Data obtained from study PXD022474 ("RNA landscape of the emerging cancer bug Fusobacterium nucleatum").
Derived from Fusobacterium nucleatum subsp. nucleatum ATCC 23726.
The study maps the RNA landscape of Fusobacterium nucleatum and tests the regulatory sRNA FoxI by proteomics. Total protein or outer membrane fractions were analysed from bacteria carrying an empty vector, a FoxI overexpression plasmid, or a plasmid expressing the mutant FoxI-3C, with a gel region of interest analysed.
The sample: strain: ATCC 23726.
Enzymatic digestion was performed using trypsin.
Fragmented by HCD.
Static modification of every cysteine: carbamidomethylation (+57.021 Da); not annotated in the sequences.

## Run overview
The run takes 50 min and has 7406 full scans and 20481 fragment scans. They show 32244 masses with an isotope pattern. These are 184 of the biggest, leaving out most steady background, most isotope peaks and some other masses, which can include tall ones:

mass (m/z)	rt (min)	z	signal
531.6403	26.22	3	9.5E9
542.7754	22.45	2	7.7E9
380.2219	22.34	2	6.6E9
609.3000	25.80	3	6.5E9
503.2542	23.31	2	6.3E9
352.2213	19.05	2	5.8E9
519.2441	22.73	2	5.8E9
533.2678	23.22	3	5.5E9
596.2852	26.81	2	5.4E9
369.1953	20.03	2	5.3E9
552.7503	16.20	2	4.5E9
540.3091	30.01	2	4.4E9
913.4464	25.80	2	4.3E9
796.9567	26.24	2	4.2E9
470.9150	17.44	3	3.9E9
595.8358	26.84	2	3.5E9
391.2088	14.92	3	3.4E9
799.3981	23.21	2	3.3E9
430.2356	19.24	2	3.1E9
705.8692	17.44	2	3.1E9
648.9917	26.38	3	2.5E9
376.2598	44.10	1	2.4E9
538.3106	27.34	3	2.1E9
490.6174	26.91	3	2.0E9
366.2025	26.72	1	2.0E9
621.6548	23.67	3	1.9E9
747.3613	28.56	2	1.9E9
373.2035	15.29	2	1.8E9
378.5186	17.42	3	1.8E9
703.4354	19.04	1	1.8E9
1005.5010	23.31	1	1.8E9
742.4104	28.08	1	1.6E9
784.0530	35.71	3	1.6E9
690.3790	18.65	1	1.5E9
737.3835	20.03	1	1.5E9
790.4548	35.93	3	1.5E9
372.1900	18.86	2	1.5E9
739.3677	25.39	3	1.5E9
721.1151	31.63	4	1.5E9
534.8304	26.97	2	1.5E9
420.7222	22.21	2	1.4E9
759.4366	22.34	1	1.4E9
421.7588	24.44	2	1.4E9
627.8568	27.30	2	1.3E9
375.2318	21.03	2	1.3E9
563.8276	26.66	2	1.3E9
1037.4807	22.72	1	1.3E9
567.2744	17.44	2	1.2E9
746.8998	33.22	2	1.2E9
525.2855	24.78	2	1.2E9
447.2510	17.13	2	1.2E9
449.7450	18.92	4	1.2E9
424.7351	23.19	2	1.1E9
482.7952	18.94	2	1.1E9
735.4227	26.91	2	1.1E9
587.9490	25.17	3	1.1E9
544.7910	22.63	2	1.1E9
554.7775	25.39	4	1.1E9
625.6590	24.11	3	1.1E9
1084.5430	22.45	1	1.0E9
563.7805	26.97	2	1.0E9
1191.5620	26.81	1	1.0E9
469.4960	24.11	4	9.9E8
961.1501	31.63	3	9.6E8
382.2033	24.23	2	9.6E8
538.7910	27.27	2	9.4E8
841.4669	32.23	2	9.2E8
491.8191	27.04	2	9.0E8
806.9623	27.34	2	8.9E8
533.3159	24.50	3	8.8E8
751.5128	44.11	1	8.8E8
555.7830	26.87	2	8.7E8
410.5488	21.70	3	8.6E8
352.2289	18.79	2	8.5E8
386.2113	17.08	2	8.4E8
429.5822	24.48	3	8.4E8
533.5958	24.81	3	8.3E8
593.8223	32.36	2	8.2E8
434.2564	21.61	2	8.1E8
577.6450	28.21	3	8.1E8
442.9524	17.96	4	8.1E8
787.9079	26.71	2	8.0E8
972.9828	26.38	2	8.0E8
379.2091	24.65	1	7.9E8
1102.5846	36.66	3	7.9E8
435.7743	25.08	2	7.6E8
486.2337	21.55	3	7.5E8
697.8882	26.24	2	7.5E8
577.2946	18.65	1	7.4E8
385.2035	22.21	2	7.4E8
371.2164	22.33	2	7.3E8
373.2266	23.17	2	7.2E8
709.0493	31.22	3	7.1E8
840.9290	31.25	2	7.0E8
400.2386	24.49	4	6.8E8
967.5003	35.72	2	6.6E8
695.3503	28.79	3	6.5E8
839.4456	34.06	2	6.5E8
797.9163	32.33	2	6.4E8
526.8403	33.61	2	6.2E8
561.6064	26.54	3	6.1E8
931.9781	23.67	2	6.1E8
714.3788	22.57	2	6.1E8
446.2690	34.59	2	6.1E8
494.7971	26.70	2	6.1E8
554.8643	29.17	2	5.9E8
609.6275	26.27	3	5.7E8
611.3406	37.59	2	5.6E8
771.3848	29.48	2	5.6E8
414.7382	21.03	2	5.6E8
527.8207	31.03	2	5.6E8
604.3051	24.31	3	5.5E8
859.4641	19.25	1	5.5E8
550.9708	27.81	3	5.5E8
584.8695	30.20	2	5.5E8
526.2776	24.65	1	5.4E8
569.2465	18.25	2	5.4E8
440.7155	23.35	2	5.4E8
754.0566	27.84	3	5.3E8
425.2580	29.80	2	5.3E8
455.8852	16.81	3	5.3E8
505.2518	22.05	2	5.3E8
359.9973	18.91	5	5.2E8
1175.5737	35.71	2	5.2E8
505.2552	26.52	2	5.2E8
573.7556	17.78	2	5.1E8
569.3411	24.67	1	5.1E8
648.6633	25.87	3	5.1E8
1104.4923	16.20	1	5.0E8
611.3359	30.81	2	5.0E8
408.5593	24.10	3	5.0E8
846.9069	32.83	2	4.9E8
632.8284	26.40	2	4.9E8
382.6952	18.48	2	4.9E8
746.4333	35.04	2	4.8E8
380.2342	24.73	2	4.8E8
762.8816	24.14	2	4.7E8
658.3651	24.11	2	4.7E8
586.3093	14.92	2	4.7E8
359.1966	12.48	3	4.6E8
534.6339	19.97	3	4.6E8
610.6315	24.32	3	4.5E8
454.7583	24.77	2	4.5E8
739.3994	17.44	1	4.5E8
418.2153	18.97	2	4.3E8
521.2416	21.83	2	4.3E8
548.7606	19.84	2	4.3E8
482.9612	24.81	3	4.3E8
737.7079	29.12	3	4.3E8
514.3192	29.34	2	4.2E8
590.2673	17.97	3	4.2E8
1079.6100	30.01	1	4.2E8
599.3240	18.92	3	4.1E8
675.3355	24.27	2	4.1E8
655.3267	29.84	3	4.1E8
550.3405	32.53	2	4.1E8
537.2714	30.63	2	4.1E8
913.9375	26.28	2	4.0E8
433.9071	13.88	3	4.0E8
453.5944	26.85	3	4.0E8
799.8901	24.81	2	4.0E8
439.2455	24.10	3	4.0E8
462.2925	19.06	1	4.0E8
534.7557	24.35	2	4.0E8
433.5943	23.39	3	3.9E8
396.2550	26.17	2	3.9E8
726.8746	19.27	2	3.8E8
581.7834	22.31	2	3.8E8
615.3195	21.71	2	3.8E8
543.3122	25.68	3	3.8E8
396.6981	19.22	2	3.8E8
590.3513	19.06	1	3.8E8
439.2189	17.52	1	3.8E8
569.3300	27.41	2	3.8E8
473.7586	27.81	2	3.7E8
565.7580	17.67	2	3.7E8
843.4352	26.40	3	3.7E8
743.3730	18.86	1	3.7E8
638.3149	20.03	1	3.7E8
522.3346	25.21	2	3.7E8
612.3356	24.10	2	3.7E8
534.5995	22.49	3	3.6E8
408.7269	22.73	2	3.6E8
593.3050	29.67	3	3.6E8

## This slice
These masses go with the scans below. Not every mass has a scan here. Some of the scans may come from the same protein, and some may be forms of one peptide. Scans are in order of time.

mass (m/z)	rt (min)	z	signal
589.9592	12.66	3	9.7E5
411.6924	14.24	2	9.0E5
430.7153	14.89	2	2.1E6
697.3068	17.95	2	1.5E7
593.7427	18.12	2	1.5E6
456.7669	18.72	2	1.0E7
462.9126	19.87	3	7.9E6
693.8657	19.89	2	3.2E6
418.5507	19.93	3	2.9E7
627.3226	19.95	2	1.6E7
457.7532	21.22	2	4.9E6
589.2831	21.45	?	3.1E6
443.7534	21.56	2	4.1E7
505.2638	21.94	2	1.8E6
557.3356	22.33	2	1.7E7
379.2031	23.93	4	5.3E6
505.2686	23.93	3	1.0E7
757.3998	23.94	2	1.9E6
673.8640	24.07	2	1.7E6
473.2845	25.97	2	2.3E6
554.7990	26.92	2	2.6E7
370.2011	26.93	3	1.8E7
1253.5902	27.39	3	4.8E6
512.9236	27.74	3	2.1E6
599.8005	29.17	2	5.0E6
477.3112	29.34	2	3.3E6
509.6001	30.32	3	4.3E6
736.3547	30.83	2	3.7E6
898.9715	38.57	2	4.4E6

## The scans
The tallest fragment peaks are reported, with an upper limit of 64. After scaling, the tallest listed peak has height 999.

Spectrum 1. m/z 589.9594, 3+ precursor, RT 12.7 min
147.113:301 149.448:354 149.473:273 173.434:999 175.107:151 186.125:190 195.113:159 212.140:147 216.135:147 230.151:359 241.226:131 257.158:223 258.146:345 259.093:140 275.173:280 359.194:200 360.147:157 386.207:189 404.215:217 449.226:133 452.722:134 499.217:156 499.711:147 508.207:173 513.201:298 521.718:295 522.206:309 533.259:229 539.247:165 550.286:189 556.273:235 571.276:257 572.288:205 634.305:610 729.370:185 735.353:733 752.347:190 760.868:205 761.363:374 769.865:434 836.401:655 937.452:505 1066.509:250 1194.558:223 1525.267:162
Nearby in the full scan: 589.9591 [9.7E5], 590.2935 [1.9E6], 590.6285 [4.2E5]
Peaks accounted for: y1 +K at 147.113; y2 +Q at 275.173; y3 +E at 404.215; y4 +E at 533.259; y5 +T at 634.305; y6 +T at 735.353; y7 +T at 836.401; y8 +T at 937.452; y10 +QE at 1194.558; y13 2+ +ESK at 769.865; b2 +TK at 230.151; b3 +E at 359.194; y2-NH3 at 258.146; y3-H2O at 386.207; y13-H2O 2+ at 760.868; b2-H2O at 212.140; int(SK) at 216.135; int(EE) at 259.093; y13-H2O 2+ isotope at 761.363
Best candidate: TKESKQETTTTEEQK
How sure: 99%
Source protein: Efflux transporter, RND family, MFP subunit (HMPREF0397_1743, D5REV8)

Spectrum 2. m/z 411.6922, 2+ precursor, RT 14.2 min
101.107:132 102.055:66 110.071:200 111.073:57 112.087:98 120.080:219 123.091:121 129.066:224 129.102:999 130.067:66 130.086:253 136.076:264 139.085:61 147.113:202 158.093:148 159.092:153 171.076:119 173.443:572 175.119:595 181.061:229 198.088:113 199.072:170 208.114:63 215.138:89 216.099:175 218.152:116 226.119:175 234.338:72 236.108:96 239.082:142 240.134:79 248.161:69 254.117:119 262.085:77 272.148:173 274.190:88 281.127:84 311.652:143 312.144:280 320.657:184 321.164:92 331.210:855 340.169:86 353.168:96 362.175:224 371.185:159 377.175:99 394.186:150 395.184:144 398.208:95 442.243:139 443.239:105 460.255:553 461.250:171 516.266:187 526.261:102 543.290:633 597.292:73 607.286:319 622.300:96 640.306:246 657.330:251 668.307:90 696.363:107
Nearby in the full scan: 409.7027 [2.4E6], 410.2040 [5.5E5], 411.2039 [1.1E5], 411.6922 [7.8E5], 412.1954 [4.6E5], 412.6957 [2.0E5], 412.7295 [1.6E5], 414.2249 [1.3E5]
Peaks accounted for: y1 +R at 175.119; y2 +V at 274.190; y3 +G at 331.210; y4 +E at 460.255; y5 +M(ox) at 607.286; b2 +TN at 216.099; y1-NH3 at 158.093; y4-H2O at 442.243; y5-CH4SO at 543.290; y6-CH4SO at 657.330; b2-H2O at 198.088; b2-NH3 at 199.072; imm E at 102.055; imm R-NH3 at 112.087
Best candidate: TNM(ox)EGVR
How sure: 99%
Source protein: AMP-binding enzyme (HMPREF0397_1293, D5RDK8)

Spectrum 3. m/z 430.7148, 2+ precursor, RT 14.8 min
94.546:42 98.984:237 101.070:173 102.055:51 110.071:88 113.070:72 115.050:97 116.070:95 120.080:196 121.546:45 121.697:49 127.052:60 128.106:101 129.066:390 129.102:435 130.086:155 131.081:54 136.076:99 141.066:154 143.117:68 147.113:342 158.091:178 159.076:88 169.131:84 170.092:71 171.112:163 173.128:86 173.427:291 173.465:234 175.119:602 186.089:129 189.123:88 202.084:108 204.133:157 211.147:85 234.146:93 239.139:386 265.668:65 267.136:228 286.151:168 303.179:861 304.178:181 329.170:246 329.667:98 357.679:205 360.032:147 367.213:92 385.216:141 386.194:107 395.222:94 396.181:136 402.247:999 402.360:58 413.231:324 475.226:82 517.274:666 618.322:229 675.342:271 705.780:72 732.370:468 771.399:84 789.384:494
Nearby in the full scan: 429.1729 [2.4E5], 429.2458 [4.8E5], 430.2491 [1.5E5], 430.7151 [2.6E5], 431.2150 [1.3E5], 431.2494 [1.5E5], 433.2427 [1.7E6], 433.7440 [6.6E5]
Peaks accounted for: y1 +R at 175.119; y3 +GA at 303.179; y4 +V at 402.247; y5 +D at 517.274; y6 +T at 618.322; y7 +G at 675.342; y8 +G at 732.370; y9 +G at 789.384; b2 +AG at 129.066; b3 +G at 186.089; y3-NH3 at 286.151; y4-NH3 at 385.216; y7-H2O 2+ at 329.170; y7-NH3 2+ at 329.667; y8-H2O 2+ at 357.679; y9-H2O 2+ at 386.194; a2 at 101.070; a3 at 158.091; int(GG) at 115.050; int(GT-CO) at 131.081; int(GT-H2O) at 141.066; int(GT) at 159.076
Best candidate: AGGGTDVGAR
How sure: 99%
Source protein: Recombinase RecA (HMPREF0397_1072, D5RCY7)

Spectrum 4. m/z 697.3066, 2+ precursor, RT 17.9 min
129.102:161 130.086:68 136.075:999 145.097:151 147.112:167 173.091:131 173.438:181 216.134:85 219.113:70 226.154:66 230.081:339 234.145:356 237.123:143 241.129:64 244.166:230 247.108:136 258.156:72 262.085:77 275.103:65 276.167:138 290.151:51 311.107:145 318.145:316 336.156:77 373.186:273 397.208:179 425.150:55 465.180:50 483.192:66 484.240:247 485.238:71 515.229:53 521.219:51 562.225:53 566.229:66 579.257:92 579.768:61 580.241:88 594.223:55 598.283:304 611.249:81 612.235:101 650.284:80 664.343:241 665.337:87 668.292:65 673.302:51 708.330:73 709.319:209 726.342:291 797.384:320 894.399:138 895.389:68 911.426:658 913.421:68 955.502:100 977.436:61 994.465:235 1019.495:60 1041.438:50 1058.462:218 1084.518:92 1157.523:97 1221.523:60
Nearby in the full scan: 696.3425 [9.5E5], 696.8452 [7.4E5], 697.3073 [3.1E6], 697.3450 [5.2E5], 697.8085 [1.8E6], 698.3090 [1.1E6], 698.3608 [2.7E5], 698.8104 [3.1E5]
Peaks accounted for: y1 +K at 147.112; y2 +S at 234.145; y3 +Y at 397.208; y4 +S at 484.240; y5 +N at 598.283; y6 +Q at 726.342; y7 +A at 797.384; y8 +N at 911.426; y9 +M(ox) at 1058.462; y10 +Y at 1221.523; b2 +AT at 173.091; b3 +Y at 336.156; b4 +M(ox) at 483.192; y1-H2O at 129.102; y1-NH3 at 130.086; y2-H2O at 216.134; y6-H2O at 708.330; y6-NH3 at 709.319; y8-NH3 at 894.399; y9-CH4SO at 994.465; y9-NH3 at 1041.438; y9-NH3 2+ at 521.219; y10-CH4SO at 1157.523; b3-H2O at 318.145; b4-H2O at 465.180; a2 at 145.097; int(M(ox)N) at 262.085; int(YM(ox)) at 311.107; int(YM(ox)N) at 425.150; imm Y at 136.075
Best candidate: ATYM(ox)NAQNSYSK
How sure: 99%
Source protein: Efflux transporter, RND family, MFP subunit (HMPREF0397_1743, D5REV8)

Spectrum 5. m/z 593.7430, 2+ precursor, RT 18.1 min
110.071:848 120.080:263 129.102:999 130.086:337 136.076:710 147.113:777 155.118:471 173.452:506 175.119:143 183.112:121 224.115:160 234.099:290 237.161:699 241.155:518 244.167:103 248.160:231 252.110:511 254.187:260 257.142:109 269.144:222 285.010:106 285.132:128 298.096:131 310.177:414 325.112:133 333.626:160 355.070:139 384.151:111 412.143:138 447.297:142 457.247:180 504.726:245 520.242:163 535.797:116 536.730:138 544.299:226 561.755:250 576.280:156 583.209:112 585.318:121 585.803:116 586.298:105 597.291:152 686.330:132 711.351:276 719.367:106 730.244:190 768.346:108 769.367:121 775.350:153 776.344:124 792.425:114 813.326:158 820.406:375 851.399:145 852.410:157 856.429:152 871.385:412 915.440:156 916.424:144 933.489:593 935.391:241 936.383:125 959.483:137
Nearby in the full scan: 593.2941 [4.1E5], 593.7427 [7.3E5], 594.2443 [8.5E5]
Peaks accounted for: y1 +K at 147.113; y2 +Y at 310.177; y3 +F at 457.247; y6 +GNM(ox) at 775.350; y7 +C at 935.391; y8 2+ +H at 536.730; b3 +GGH at 252.110; b4 +C at 412.143; b6 +GN at 583.209; b7 +M(ox) at 730.244; y1-H2O at 129.102; y1-NH3 at 130.086; y6-CH4SO at 711.351; y7-CH4SO at 871.385; y8-CH4SO 2+ at 504.726; b3-H2O at 234.099; a3 at 224.115; imm H at 110.071; imm F at 120.080; imm Y at 136.076
Best candidate: GGHCGNM(ox)FYK
How sure: 99%
Source protein: Serine/threonine protein kinase (HMPREF0397_2114, D5RFX9)

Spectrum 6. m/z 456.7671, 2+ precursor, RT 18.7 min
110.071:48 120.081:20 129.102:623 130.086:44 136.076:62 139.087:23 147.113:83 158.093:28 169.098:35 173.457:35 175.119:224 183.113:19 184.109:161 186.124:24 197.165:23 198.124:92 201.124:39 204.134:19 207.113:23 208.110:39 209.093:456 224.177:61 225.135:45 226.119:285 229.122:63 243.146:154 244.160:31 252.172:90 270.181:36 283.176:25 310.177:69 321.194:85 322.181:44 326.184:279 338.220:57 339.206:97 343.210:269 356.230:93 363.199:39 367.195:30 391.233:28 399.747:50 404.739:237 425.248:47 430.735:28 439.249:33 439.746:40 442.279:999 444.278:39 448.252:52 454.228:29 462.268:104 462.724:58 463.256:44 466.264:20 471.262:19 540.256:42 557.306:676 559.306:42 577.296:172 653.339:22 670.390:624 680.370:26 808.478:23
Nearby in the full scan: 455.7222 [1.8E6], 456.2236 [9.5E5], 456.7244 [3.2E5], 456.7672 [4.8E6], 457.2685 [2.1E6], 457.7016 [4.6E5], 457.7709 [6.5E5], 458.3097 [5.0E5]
Peaks accounted for: y1 +R at 175.119; y3 +PA at 343.210; y4 +V at 442.279; y5 +D at 557.306; y6 +L at 670.390; y7 2+ +K at 399.747; b2 +NK at 243.146; b3 +L at 356.230; b4 +D at 471.262; y1-NH3 at 158.093; y3-NH3 at 326.184; y4-NH3 at 425.248; y7-NH3 2+ at 391.233; b2-H2O at 225.135; b2-NH3 at 226.119; b3-H2O at 338.220; b3-NH3 at 339.206; b4-NH3 at 454.228; precursor-NH3 2+ at 448.252; int(PA) at 169.098
Best candidate: NKLDVPAR
How sure: 99%
Source protein: Large ribosomal subunit protein uL2 (rplB, Q8RIF8)

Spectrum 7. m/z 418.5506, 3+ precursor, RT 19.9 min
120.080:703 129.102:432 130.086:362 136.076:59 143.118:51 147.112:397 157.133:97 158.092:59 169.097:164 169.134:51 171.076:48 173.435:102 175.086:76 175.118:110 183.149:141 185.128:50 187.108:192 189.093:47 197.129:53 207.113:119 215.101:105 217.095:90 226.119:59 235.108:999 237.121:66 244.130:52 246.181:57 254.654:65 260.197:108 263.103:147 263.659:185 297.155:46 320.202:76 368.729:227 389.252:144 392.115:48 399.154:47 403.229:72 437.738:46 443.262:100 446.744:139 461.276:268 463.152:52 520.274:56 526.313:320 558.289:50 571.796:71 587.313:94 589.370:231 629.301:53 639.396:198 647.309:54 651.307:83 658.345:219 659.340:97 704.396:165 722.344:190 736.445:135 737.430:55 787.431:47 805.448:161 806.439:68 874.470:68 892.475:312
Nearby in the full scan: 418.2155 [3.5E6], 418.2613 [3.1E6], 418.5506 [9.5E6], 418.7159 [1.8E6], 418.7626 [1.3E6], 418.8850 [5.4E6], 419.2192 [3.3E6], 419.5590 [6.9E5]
Peaks accounted for: y1 +K at 147.112; y2 +V at 246.181; y5 +GGT at 461.276; y6 +K at 589.370; y7 +D at 704.396; y8 +T at 805.448; y8 2+ at 403.229; y9 +S at 892.475; y9 2+ at 446.744; y10 2+ +F at 520.274; b2 +VD at 215.101; y1-H2O at 129.102; y1-NH3 at 130.086; y5-H2O at 443.262; y8-H2O at 787.431; y9-H2O at 874.470; y9-H2O 2+ at 437.738; a2 at 187.108; imm F at 120.080
Best candidate: VDFSTDKGGTVK
How sure: 99%
Source protein: Efflux transporter, RND family, MFP subunit (HMPREF0397_1743, D5REV8)

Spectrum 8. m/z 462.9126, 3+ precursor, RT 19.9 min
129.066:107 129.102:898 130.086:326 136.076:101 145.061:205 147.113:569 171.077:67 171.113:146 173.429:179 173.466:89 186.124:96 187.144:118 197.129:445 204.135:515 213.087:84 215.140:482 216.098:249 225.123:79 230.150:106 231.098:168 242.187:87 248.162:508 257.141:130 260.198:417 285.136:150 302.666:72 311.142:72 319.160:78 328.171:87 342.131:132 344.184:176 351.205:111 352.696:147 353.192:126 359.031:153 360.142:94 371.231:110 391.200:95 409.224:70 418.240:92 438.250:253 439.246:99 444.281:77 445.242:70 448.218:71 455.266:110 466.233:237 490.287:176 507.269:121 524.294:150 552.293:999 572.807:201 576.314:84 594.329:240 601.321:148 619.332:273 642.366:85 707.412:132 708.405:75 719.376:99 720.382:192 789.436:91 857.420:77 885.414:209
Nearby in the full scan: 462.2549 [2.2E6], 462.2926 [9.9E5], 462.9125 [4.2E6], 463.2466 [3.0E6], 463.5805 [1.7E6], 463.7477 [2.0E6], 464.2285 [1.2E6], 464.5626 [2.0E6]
Peaks accounted for: y1 +K at 147.113; y2 +I at 260.198; y4 +TE at 490.287; y5 +E at 619.332; y6 +T at 720.382; y7 2+ +P at 409.224; y8 2+ +N at 466.233; y10 2+ +GR at 572.807; y1-H2O at 129.102; y1-NH3 at 130.086; y2-H2O at 242.187; y3-H2O at 371.231; y5-H2O at 601.321; b2-H2O at 225.123; b4-H2O at 438.250; b5-H2O at 552.293; a2 at 215.140; int(ETE-H2O) at 342.131; int(TEI) at 344.184; int(ETE) at 360.142
Best candidate: EIGRNPTETEIK
How sure: 99%
Source protein: Phosphoribosylformylglycinamidine synthase (purL, D5RA32)

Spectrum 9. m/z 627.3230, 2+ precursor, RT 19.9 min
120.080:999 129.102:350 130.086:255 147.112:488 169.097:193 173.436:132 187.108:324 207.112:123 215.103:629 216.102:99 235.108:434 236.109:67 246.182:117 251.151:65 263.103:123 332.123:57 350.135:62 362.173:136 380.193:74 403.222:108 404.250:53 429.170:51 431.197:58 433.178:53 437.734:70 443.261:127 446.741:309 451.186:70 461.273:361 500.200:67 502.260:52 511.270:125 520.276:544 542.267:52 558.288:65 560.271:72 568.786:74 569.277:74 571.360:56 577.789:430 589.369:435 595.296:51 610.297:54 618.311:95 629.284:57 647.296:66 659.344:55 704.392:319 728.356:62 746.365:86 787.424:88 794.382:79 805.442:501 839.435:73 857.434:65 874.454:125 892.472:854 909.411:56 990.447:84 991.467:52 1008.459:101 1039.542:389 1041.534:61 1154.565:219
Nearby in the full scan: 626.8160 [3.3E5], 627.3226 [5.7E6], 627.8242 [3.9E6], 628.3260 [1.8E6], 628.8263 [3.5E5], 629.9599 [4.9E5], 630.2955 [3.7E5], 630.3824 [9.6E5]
Same neutral mass as scan 7, at another charge and at about the same time. Shared peaks include scan 7's y5, y6, y7, y8, y8 2+, y9, y9 2+ and y10 2+.
Peaks accounted for: y1 +K at 147.112; y2 +V at 246.182; y4 +GT at 404.250; y5 +G at 461.273; y6 +K at 589.369; y7 +D at 704.392; y8 +T at 805.442; y8 2+ at 403.222; y9 +S at 892.472; y9 2+ at 446.741; y10 +F at 1039.542; y10 2+ at 520.276; y11 +D at 1154.565; y11 2+ at 577.789; b2 +VD at 215.103; b3 +F at 362.173; b10 at 1008.459; y1-H2O at 129.102; y1-NH3 at 130.086; y5-H2O at 443.261; y6-H2O at 571.360; y8-H2O at 787.424; y9-H2O at 874.454; y9-H2O 2+ at 437.734; y10-H2O 2+ at 511.270; y11-H2O 2+ at 568.786; y11-NH3 2+ at 569.277; b4-H2O at 431.197; b10-H2O at 990.447; a2 at 187.108; precursor-H2O 2+ at 618.311; int(FS-CO) at 207.112; int(FS) at 235.108; int(DF) at 263.103; int(DFS-H2O) at 332.123; int(DFS) at 350.135; int(DFST) at 451.186; imm F at 120.080; int(FS) isotope at 236.109
Best candidate: VDFSTDKGGTVK
How sure: 99%
Source protein: Efflux transporter, RND family, MFP subunit (HMPREF0397_1743, D5REV8)

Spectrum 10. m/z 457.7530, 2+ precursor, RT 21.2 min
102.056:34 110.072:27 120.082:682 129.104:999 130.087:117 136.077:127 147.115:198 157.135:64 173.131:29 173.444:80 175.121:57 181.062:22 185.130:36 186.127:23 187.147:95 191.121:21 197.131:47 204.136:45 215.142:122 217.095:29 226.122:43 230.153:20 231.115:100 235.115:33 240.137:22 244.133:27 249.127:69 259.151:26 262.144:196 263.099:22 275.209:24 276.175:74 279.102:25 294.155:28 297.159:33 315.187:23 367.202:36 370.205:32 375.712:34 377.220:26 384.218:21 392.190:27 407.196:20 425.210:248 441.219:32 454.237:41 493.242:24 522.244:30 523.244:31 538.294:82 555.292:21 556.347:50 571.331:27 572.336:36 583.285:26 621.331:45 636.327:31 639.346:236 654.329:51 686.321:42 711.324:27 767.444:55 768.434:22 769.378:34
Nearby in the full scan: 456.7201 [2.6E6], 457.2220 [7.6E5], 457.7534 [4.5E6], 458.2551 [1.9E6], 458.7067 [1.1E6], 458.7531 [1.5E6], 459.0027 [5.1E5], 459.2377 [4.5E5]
Peaks accounted for: y1 +K at 147.115; y2 +D at 262.144; y3 +Y at 425.210; y4 +L at 538.294; y5 +T at 639.346; y6 +K at 767.444; b2 +FK at 276.175; b3 +T at 377.220; y1-H2O at 129.104; y1-NH3 at 130.087; y2-H2O at 244.133; y3-H2O at 407.196; y5-H2O at 621.331; y6-NH3 2+ at 375.712; b2-NH3 at 259.151; int(TL-CO) at 187.147; int(TL-H2O) at 197.131; int(TL) at 215.142; int(KT) at 230.153; int(YD) at 279.102; int(LYD) at 392.190; imm F at 120.082; imm Y at 136.077
Best candidate: FKTLYDK
How sure: 99%
Source protein: Efflux transporter, RND family, MFP subunit (HMPREF0397_1743, D5REV8)

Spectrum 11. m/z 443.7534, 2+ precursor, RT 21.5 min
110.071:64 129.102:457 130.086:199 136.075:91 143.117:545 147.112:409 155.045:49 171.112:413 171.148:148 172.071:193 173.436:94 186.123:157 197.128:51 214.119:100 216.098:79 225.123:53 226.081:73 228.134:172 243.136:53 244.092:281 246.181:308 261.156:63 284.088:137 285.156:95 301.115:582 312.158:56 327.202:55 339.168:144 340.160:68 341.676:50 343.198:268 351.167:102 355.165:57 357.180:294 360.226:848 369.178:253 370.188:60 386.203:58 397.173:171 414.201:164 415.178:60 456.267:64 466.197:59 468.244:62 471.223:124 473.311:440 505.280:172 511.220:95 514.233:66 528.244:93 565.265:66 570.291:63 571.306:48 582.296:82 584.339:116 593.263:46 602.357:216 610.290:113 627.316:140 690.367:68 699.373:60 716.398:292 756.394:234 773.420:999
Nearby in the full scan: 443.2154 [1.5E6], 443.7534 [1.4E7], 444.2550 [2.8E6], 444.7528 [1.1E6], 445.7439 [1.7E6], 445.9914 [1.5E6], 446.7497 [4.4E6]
Peaks accounted for: y1 +K at 147.112; y2 +V at 246.181; y3 +N at 360.226; y4 +I at 473.311; y5 +E at 602.357; y6 +N at 716.398; y7 +G at 773.420; b2 +LG at 171.112; b3 +N at 285.156; b4 +E at 414.201; y1-H2O at 129.102; y1-NH3 at 130.086; y3-NH3 at 343.198; y5-H2O at 584.339; y6-NH3 at 699.373; y7-NH3 at 756.394; b4-NH3 at 397.173; a2 at 143.117; a4 at 386.203; int(GN) at 172.071; int(NV-CO) at 186.123; int(NV) at 214.119; int(NE-CO) at 216.098; int(EI-H2O) at 225.123; int(IN) at 228.134; int(EI) at 243.136; int(NE) at 244.092; int(GNE) at 301.115; int(INV) at 327.202; int(NEI-H2O) at 339.168; int(NEI) at 357.180; int(NEIN) at 471.223
Best candidate: LGNEINVK
How sure: 99%
Source protein: Efflux transporter, RND family, MFP subunit (HMPREF0397_1743, D5REV8)

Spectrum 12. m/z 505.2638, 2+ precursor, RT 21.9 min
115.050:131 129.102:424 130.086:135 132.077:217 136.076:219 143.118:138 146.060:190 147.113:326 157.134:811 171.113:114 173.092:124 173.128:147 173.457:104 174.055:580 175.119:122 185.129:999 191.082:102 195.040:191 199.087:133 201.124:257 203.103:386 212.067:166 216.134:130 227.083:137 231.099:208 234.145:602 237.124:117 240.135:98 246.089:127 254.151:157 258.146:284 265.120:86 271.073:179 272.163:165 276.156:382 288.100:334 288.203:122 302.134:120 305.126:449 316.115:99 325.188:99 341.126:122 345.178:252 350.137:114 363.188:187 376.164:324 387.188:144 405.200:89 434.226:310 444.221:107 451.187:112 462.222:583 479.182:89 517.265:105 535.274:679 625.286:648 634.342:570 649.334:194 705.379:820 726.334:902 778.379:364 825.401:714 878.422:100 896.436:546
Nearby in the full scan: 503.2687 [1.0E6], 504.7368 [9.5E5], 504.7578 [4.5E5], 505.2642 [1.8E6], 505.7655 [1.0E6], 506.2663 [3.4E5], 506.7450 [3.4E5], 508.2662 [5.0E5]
Peaks accounted for: y1 +K at 147.113; y2 +E at 276.156; y3 +E at 405.200; y4 +G at 462.222; y5 +Y at 625.286; y6 +T at 726.334; y7 +V at 825.401; y8 +A at 896.436; b2 +IA at 185.129; y1-H2O at 129.102; y1-NH3 at 130.086; y2-H2O at 258.146; y3-H2O at 387.188; y8-H2O at 878.422; a2 at 157.134; int(AVT-H2O) at 254.151; int(AVT) at 272.163; int(GEE) at 316.115; int(YGE) at 350.137; int(TYGE) at 451.187; int(YGEE) at 479.182; imm Y at 136.076
Best candidate: IAVTYGEEK
How sure: 99%
Source protein: AMP-binding enzyme (HMPREF0397_1293, D5RDK8)

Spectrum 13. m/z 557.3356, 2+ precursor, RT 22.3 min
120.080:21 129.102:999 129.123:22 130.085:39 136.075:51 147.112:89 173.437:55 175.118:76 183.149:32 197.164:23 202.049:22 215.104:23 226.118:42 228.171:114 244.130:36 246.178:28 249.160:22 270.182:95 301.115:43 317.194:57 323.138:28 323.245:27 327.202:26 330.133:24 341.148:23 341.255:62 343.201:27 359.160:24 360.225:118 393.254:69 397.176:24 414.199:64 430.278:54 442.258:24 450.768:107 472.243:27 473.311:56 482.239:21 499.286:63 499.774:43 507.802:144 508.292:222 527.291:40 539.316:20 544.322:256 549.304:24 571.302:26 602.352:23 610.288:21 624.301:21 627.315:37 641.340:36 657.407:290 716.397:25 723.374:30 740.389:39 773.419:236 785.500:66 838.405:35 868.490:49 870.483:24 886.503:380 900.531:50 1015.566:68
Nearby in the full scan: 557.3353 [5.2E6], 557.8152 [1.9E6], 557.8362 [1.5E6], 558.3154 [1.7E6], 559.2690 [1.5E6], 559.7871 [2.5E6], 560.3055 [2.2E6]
Against scan 11, this peptide measures about 227.16 Da heavier. Recurring here: scan 11's y1, y3, y4, y5, y6 and y7.
Peaks accounted for: y1 +K at 147.112; y3 +NV at 360.225; y4 +I at 473.311; y5 +E at 602.352; y6 +N at 716.397; y7 +G at 773.419; y8 +L at 886.503; y9 2+ +K at 507.802; b2 +VK at 228.171; b3 +L at 341.255; b8 at 868.490; y1-H2O at 129.102; y1-NH3 at 130.085; y3-NH3 at 343.201; y9-NH3 2+ at 499.286; b3-H2O at 323.245; int(GNE) at 301.115; int(INV) at 327.202; int(LGNE) at 414.199
Best candidate: VKLGNEINVK
How sure: 99%
Source protein: Efflux transporter, RND family, MFP subunit (HMPREF0397_1743, D5REV8)

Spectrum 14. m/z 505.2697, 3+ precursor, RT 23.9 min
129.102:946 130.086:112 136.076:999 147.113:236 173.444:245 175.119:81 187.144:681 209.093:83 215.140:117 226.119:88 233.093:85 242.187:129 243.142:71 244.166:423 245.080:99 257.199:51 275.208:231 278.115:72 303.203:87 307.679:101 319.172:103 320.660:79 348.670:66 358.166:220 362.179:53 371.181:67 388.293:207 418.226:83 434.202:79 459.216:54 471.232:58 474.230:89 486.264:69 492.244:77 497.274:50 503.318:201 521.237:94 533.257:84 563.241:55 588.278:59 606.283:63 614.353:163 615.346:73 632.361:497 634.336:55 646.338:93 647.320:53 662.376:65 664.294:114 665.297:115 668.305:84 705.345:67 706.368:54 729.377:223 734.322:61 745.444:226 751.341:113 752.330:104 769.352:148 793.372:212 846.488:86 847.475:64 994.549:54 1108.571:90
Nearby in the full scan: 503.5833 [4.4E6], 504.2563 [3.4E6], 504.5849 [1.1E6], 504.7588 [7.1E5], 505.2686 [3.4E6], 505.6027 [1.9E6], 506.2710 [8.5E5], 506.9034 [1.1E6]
Peaks accounted for: y1 +K at 147.113; y2 +K at 275.208; y3 +L at 388.293; y4 +D at 503.318; y5 +E at 632.361; y6 +I at 745.444; y7 +T at 846.488; b2 +YN at 278.115; b4 +KD at 521.237; b5 +F at 668.305; b6 +T at 769.352; y1-H2O at 129.102; y1-NH3 at 130.086; y2-H2O at 257.199; y5-H2O at 614.353; y5-H2O 2+ at 307.679; b6-H2O at 751.341; b6-NH3 at 752.330; int(KDFT) at 492.244; imm Y at 136.076
Best candidate: YNKDFTIEDLKK
How sure: 99%
Source protein: Serine/threonine protein kinase (HMPREF0397_2114, D5RFX9)

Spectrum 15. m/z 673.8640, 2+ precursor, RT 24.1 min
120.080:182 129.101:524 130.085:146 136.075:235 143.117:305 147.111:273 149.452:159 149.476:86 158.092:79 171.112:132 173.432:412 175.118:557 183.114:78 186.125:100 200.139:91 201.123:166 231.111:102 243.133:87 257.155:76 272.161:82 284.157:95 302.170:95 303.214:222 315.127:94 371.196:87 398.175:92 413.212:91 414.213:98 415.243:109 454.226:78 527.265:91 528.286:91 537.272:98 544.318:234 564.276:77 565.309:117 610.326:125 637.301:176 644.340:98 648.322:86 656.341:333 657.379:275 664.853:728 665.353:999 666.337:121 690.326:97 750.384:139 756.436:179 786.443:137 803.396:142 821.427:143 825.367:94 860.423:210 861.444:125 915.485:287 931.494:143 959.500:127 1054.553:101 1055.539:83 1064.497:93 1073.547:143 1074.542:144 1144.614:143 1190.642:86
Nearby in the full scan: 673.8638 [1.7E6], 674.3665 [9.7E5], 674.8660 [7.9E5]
Peaks accounted for: y1 +R at 175.118; y5 at 544.318; y7 +EL at 786.443; y8 +E at 915.485; b5 at 690.326; b6 +L at 803.396; b7 +G at 860.423; b8 +V at 959.500; b9 +N at 1073.547; b9 2+ at 537.272; y1-NH3 at 158.092; y9-NH3 at 1054.553; a8 at 931.494; precursor-H2O 2+ at 664.853; precursor-NH3 2+ at 665.353; imm F at 120.080; b9 isotope at 1074.542
Best candidate: QFREELGVNVR
How sure: 99%
Source protein: Phosphoribosylformylglycinamidine synthase (purL, D5RA32)

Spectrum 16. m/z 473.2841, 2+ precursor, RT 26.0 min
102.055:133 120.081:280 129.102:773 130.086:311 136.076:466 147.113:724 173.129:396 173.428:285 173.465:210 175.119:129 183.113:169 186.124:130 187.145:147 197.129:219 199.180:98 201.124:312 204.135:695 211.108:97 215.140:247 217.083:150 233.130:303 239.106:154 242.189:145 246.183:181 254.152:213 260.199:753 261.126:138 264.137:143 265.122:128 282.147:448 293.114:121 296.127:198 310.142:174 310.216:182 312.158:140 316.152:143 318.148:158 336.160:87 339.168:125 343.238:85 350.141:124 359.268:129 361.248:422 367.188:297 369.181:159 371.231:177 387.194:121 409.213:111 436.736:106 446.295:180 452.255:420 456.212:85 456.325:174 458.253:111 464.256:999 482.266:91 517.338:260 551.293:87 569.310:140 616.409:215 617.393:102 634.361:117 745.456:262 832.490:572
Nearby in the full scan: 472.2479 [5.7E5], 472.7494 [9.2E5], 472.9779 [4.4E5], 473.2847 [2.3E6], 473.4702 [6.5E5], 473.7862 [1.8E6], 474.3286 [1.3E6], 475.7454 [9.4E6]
Peaks accounted for: y1 +K at 147.113; y2 +V at 246.183; y3 +L at 359.268; y4 +S at 446.295; y5 +A at 517.338; y6 +V at 616.409; y7 +E at 745.456; y8 +S at 832.490; b2 +IS at 201.124; y1-H2O at 129.102; y1-NH3 at 130.086; y4-NH3 2+ at 215.140; b2-H2O at 183.113; b3-H2O at 312.158; b5-H2O at 482.266; a2 at 173.129; int(SEV) at 316.152; int(VASL) at 371.231; imm E at 102.055
Best candidate: ISEVASLVK
How sure: 99%
Source protein: Recombinase RecA (HMPREF0397_1072, D5RCY7)

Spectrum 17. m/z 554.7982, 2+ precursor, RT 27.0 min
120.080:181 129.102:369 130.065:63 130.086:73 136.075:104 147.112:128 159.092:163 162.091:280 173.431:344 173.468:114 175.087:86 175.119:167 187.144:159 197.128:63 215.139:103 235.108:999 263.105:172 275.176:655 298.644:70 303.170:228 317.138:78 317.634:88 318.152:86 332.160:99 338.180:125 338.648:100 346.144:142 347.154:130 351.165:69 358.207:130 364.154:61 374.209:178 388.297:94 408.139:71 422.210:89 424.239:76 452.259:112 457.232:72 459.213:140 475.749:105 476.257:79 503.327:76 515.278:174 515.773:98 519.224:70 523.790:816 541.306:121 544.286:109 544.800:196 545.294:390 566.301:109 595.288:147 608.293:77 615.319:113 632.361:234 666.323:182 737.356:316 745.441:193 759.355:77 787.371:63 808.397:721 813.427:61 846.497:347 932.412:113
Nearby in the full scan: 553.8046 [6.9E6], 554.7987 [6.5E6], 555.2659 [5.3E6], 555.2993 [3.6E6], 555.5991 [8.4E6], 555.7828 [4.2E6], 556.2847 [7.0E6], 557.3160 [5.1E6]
Relative to scan 14, this peptide measures about 405.21 Da lighter. Recurring here: that scan's y1, y3, y4, y5, y6 and y7. Shifted by that mass: that scan's b5 to 263.105 (b2 here), b6 to 364.154 (b3 here).
Peaks accounted for: y1 +K at 147.112; y3 +LK at 388.297; y4 +D at 503.327; y5 +E at 632.361; y6 +I at 745.441; y7 +T at 846.497; b2 +DF at 263.105; b3 +T at 364.154; y1-H2O at 129.102; y1-NH3 at 130.086; b3-H2O at 346.144; a2 at 235.108; int(TIED) at 459.213; imm F at 120.080
Best candidate: DFTIEDLKK
How sure: 99%
Source protein: Serine/threonine protein kinase (HMPREF0397_2114, D5RFX9)

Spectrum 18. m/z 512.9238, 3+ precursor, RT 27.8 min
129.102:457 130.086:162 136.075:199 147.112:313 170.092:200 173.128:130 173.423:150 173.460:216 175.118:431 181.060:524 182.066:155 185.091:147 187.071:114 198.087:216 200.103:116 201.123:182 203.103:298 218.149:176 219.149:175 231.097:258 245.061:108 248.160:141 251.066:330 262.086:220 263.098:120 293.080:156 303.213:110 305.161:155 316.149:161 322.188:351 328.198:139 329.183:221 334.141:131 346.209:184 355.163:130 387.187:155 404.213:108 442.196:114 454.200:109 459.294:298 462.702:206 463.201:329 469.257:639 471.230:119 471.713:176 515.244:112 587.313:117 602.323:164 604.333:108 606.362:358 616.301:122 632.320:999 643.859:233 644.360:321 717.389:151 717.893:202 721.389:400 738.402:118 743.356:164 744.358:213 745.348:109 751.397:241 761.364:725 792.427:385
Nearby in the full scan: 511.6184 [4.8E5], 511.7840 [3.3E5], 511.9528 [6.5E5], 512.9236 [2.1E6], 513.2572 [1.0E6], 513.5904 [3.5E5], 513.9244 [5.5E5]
Peaks accounted for: y1 +K at 147.112; y2 +A at 218.149; y3 +Q at 346.209; y4 +L at 459.294; y5 +F at 606.362; y6 +D at 721.389; y7 +A at 792.427; b2 +LS at 201.123; b3 +D at 316.149; b4 +A at 387.187; b5 +Q at 515.244; b6 +T at 616.301; b7 +E at 745.348; y1-H2O at 129.102; y1-NH3 at 130.086; y3-H2O at 328.198; y3-NH3 at 329.183; a2 at 173.128; int(ADF) at 334.141
Best candidate: LSDAQTEADFLQAK
How sure: 99%
Source protein: Efflux transporter, RND family, MFP subunit (HMPREF0397_1743, D5REV8)

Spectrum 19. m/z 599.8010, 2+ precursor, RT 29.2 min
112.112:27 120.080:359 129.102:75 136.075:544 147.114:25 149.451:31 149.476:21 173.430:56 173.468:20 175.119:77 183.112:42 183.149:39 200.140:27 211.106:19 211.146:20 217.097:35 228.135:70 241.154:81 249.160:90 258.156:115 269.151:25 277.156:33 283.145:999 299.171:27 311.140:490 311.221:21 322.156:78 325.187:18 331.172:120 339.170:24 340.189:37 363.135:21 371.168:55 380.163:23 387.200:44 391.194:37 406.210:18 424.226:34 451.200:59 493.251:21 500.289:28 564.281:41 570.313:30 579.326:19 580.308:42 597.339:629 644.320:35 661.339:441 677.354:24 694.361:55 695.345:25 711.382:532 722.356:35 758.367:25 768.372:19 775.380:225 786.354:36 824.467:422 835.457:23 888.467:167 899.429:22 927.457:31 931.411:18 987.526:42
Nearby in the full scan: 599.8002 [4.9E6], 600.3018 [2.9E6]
Peaks accounted for: y1 +R at 175.119; y2 +M(ox) at 322.156; y3 +E at 451.200; y4 +I at 564.281; y5 +P at 661.339; y5 2+ at 331.172; y6 +N at 775.380; y7 +I at 888.467; b2 +FY at 311.140; b3 +I at 424.226; y2-CH4SO at 258.156; y3-CH4SO at 387.200; y5-CH4SO at 597.339; y5-CH4SO 2+ at 299.171; y6-CH4SO at 711.382; y7-CH4SO at 824.467; y8-CH4SO at 987.526; b3-H2O at 406.210; a2 at 283.145; int(PI-CO) at 183.149; int(IN-CO) at 200.140; int(PI) at 211.146; int(IN) at 228.135; int(YI-CO) at 249.160; int(YI) at 277.156; int(INP) at 325.187; int(PIE) at 340.189; imm F at 120.080; imm Y at 136.075
Best candidate: FYINPIEM(ox)R
How sure: 99%
Source protein: Phosphoribosylformylglycinamidine synthase (purL, D5RA32)

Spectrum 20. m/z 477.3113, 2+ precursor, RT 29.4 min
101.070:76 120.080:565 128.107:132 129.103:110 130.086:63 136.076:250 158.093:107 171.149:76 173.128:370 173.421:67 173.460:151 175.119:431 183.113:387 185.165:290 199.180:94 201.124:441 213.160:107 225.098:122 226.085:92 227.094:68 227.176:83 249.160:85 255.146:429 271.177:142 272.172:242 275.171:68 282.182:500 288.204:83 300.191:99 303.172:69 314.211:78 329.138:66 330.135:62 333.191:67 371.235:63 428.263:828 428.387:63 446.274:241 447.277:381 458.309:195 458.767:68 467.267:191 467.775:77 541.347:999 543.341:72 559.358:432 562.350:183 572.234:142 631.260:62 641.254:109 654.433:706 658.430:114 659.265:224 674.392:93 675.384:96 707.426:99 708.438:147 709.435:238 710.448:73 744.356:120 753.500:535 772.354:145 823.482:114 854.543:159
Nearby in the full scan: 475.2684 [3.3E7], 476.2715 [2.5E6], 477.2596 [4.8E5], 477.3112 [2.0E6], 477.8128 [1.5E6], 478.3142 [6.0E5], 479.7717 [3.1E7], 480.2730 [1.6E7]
Peaks accounted for: y1 +R at 175.119; y2 +P at 272.172; y3 +V at 371.235; y4 +G at 428.263; y5 +L at 541.347; y5 2+ at 271.177; y6 +I at 654.433; y7 +V at 753.500; y8 +T at 854.543; b2 +VT at 201.124; b3 +V at 300.191; y1-NH3 at 158.093; y2-NH3 at 255.146; b2-H2O at 183.113; b3-H2O at 282.182; a2 at 173.128; int(VI-CO) at 185.165; int(IL-CO) at 199.180; int(VI) at 213.160; int(IL) at 227.176
Best candidate: VTVILGVPR
How sure: 99%
Source protein: AMP-binding enzyme (HMPREF0397_1293, D5RDK8)

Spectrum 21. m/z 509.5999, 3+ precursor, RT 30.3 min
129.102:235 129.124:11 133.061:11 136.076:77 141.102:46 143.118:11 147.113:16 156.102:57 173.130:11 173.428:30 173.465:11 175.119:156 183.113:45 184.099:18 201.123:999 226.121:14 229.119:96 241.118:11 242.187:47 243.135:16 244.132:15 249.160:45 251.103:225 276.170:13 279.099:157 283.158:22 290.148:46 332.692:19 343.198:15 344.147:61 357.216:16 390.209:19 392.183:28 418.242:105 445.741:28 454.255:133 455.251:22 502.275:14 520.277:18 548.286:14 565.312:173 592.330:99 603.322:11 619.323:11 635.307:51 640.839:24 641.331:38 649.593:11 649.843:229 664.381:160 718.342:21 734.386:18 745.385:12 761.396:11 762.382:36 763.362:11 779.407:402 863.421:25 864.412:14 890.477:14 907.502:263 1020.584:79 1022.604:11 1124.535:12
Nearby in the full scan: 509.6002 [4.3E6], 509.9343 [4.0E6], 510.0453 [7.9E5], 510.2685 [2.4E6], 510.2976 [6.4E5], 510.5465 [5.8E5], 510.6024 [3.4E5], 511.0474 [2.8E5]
Peaks accounted for: y1 +R at 175.119; y2 +D at 290.148; y3 +K at 418.242; y4 +F at 565.312; y4 2+ at 283.158; y5 +V at 664.381; y5 2+ at 332.692; y6 +D at 779.407; y6 2+ at 390.209; y7 +K at 907.502; y7 2+ at 454.255; y8 +L at 1020.584; y9 2+ +Y at 592.330; y10 2+ +D at 649.843; b2 +DI at 229.119; b3 +D at 344.147; b7 at 863.421; b10 2+ +VFK at 619.323; y4-NH3 at 548.286; y6-H2O at 761.396; y6-NH3 at 762.382; y7-NH3 at 890.477; y7-NH3 2+ at 445.741; y10-H2O 2+ at 640.839; y10-NH3 2+ at 641.331; a2 at 201.123; int(LK) at 242.187; int(KD) at 244.132; int(DY-CO) at 251.103; int(FK) at 276.170; int(DY) at 279.099; int(KDV) at 343.198; int(LKD) at 357.216; int(IDY) at 392.183; int(DYLK) at 520.277; imm Y at 136.076
Best candidate: DIDYLKDVFKDR
How sure: 99%
Source protein: Serine/threonine protein kinase (HMPREF0397_2114, D5RFX9)

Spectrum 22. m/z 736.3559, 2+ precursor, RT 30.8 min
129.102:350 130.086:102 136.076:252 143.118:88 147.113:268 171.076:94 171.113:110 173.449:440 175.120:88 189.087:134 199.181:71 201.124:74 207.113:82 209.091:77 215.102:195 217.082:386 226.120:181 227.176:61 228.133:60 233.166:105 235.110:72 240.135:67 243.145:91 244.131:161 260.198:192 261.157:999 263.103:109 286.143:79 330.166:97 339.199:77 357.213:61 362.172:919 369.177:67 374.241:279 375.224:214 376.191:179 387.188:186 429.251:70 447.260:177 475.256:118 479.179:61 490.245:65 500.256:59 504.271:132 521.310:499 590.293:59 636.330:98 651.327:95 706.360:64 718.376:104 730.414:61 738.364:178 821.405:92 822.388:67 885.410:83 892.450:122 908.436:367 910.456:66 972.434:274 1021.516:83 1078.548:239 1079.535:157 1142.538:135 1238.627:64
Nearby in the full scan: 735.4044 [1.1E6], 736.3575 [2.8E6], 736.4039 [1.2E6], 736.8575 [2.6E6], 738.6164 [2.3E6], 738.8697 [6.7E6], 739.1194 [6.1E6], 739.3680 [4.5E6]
Peaks accounted for: y1 +K at 147.113; y2 +L at 260.198; y3 +D at 375.224; y4 +E at 504.271; y5 +F at 651.327; y6 +S at 738.364; y7 +M(ox) at 885.410; y8 +S at 972.434; y10 +GL at 1142.538; b2 +TD at 217.082; b3 +L at 330.166; b4 +G at 387.188; y1-H2O at 129.102; y1-NH3 at 130.086; y3-H2O at 357.213; y7-CH4SO at 821.405; y8-CH4SO at 908.436; y9-CH4SO at 1021.516; y10-CH4SO at 1078.548; b4-H2O at 369.177; a2 at 189.087; int(SFED) at 479.179
Best candidate: TDLGLSM(ox)SFEDLK
How sure: 99%
Source protein: Phosphoribosylformylglycinamidine synthase (purL, D5RA32)

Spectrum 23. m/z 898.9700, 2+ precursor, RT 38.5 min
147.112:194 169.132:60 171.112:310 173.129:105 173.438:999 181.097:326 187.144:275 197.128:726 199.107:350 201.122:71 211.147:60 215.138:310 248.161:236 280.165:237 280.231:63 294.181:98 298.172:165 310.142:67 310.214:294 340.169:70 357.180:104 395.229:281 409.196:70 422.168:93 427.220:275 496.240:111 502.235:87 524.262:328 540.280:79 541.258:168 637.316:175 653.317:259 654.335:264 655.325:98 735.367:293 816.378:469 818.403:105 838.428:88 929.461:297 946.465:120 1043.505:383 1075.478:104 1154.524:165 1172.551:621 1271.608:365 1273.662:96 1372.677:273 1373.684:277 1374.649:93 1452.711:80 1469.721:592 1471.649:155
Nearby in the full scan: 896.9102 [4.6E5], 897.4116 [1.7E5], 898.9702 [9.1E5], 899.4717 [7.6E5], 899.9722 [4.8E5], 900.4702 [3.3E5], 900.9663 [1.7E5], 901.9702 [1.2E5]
Peaks accounted for: y1 +K at 147.112; y2 +T at 248.161; y3 +F at 395.229; y4 +E at 524.262; y5 +E at 653.317; y6 +Y at 816.378; y7 +L at 929.461; y8 +N at 1043.505; y9 +E at 1172.551; y10 +V at 1271.608; y11 +T at 1372.677; y12 +P at 1469.721; y12 2+ at 735.367; b2 +LT at 215.138; b11 at 1273.662; y9-H2O at 1154.524; y12-NH3 at 1452.711; b2-H2O at 197.128; b3-H2O at 310.214; a2 at 187.144; int(PT-CO) at 171.112; int(TV-CO) at 173.129; int(PT-H2O) at 181.097; int(PT) at 199.107; int(TV) at 201.122; int(ENL) at 357.180; int(PTVE) at 427.220; int(PTVEN) at 541.258; y11 isotope at 1373.684
Best candidate: LTLPTVENLYEEFTK
How sure: 99%
Source protein: Fructose-bisphosphate aldolase class 1 (fda, Q8RGH3)

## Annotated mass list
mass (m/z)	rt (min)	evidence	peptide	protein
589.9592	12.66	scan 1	TKESKQETTTTEEQK	Efflux transporter, RND family, MFP subunit (D5REV8)
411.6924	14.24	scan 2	TNM(ox)EGVR	AMP-binding enzyme (D5RDK8)
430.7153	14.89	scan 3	AGGGTDVGAR	Recombinase RecA (D5RCY7)
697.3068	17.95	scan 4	ATYM(ox)NAQNSYSK	Efflux transporter, RND family, MFP subunit (D5REV8)
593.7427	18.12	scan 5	GGHCGNM(ox)FYK	Serine/threonine protein kinase (D5RFX9)
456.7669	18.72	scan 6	NKLDVPAR	rplB
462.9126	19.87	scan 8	EIGRNPTETEIK	purL
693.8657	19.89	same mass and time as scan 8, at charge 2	EIGRNPTETEIK	purL
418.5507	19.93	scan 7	VDFSTDKGGTVK	Efflux transporter, RND family, MFP subunit (D5REV8)
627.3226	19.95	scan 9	VDFSTDKGGTVK	Efflux transporter, RND family, MFP subunit (D5REV8)
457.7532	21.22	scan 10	FKTLYDK	Efflux transporter, RND family, MFP subunit (D5REV8)
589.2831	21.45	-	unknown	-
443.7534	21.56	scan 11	LGNEINVK	Efflux transporter, RND family, MFP subunit (D5REV8)
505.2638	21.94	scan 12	IAVTYGEEK	AMP-binding enzyme (D5RDK8)
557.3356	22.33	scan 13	VKLGNEINVK	Efflux transporter, RND family, MFP subunit (D5REV8)
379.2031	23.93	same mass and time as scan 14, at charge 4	YNKDFTIEDLKK	Serine/threonine protein kinase (D5RFX9)
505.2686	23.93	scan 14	YNKDFTIEDLKK	Serine/threonine protein kinase (D5RFX9)
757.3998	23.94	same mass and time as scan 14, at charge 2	YNKDFTIEDLKK	Serine/threonine protein kinase (D5RFX9)
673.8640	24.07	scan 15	QFREELGVNVR	purL
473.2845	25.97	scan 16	ISEVASLVK	Recombinase RecA (D5RCY7)
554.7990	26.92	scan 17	DFTIEDLKK	Serine/threonine protein kinase (D5RFX9)
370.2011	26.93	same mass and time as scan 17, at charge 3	DFTIEDLKK	Serine/threonine protein kinase (D5RFX9)
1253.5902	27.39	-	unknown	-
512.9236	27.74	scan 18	LSDAQTEADFLQAK	Efflux transporter, RND family, MFP subunit (D5REV8)
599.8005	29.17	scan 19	FYINPIEM(ox)R	purL
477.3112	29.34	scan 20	VTVILGVPR	AMP-binding enzyme (D5RDK8)
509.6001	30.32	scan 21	DIDYLKDVFKDR	Serine/threonine protein kinase (D5RFX9)
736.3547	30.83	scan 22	TDLGLSM(ox)SFEDLK	purL
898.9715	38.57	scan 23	LTLPTVENLYEEFTK	fda

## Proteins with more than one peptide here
- Scans 1, 4, 7, 9, 10, 11, 13 and 18: 7 peptides of Efflux transporter, RND family, MFP subunit (HMPREF0397_1743, D5REV8). These scans cover residues 27-41, 72-83, 102-115, 135-141, 168-179 and 230-239 of its 370 residues.
- Scans 2, 12 and 20: 3 peptides of AMP-binding enzyme (HMPREF0397_1293, D5RDK8). These scans cover residues 12-20, 168-174 and 231-239 of its 436 residues.
- Scans 3 and 16: 2 peptides of Recombinase RecA (HMPREF0397_1072, D5RCY7). These scans cover residues 46-55 and 211-219 of its 325 residues.
- Scans 5, 14, 17 and 21: 4 peptides of Serine/threonine protein kinase (HMPREF0397_2114, D5RFX9). These scans cover residues 338-349, 381-392 and 399-408 of its 427 residues.
- Scans 8, 15, 19 and 22: 4 peptides of Phosphoribosylformylglycinamidine synthase (purL, D5RA32). These scans cover residues 28-38, 141-149, 186-198 and 206-217 of its 1249 residues.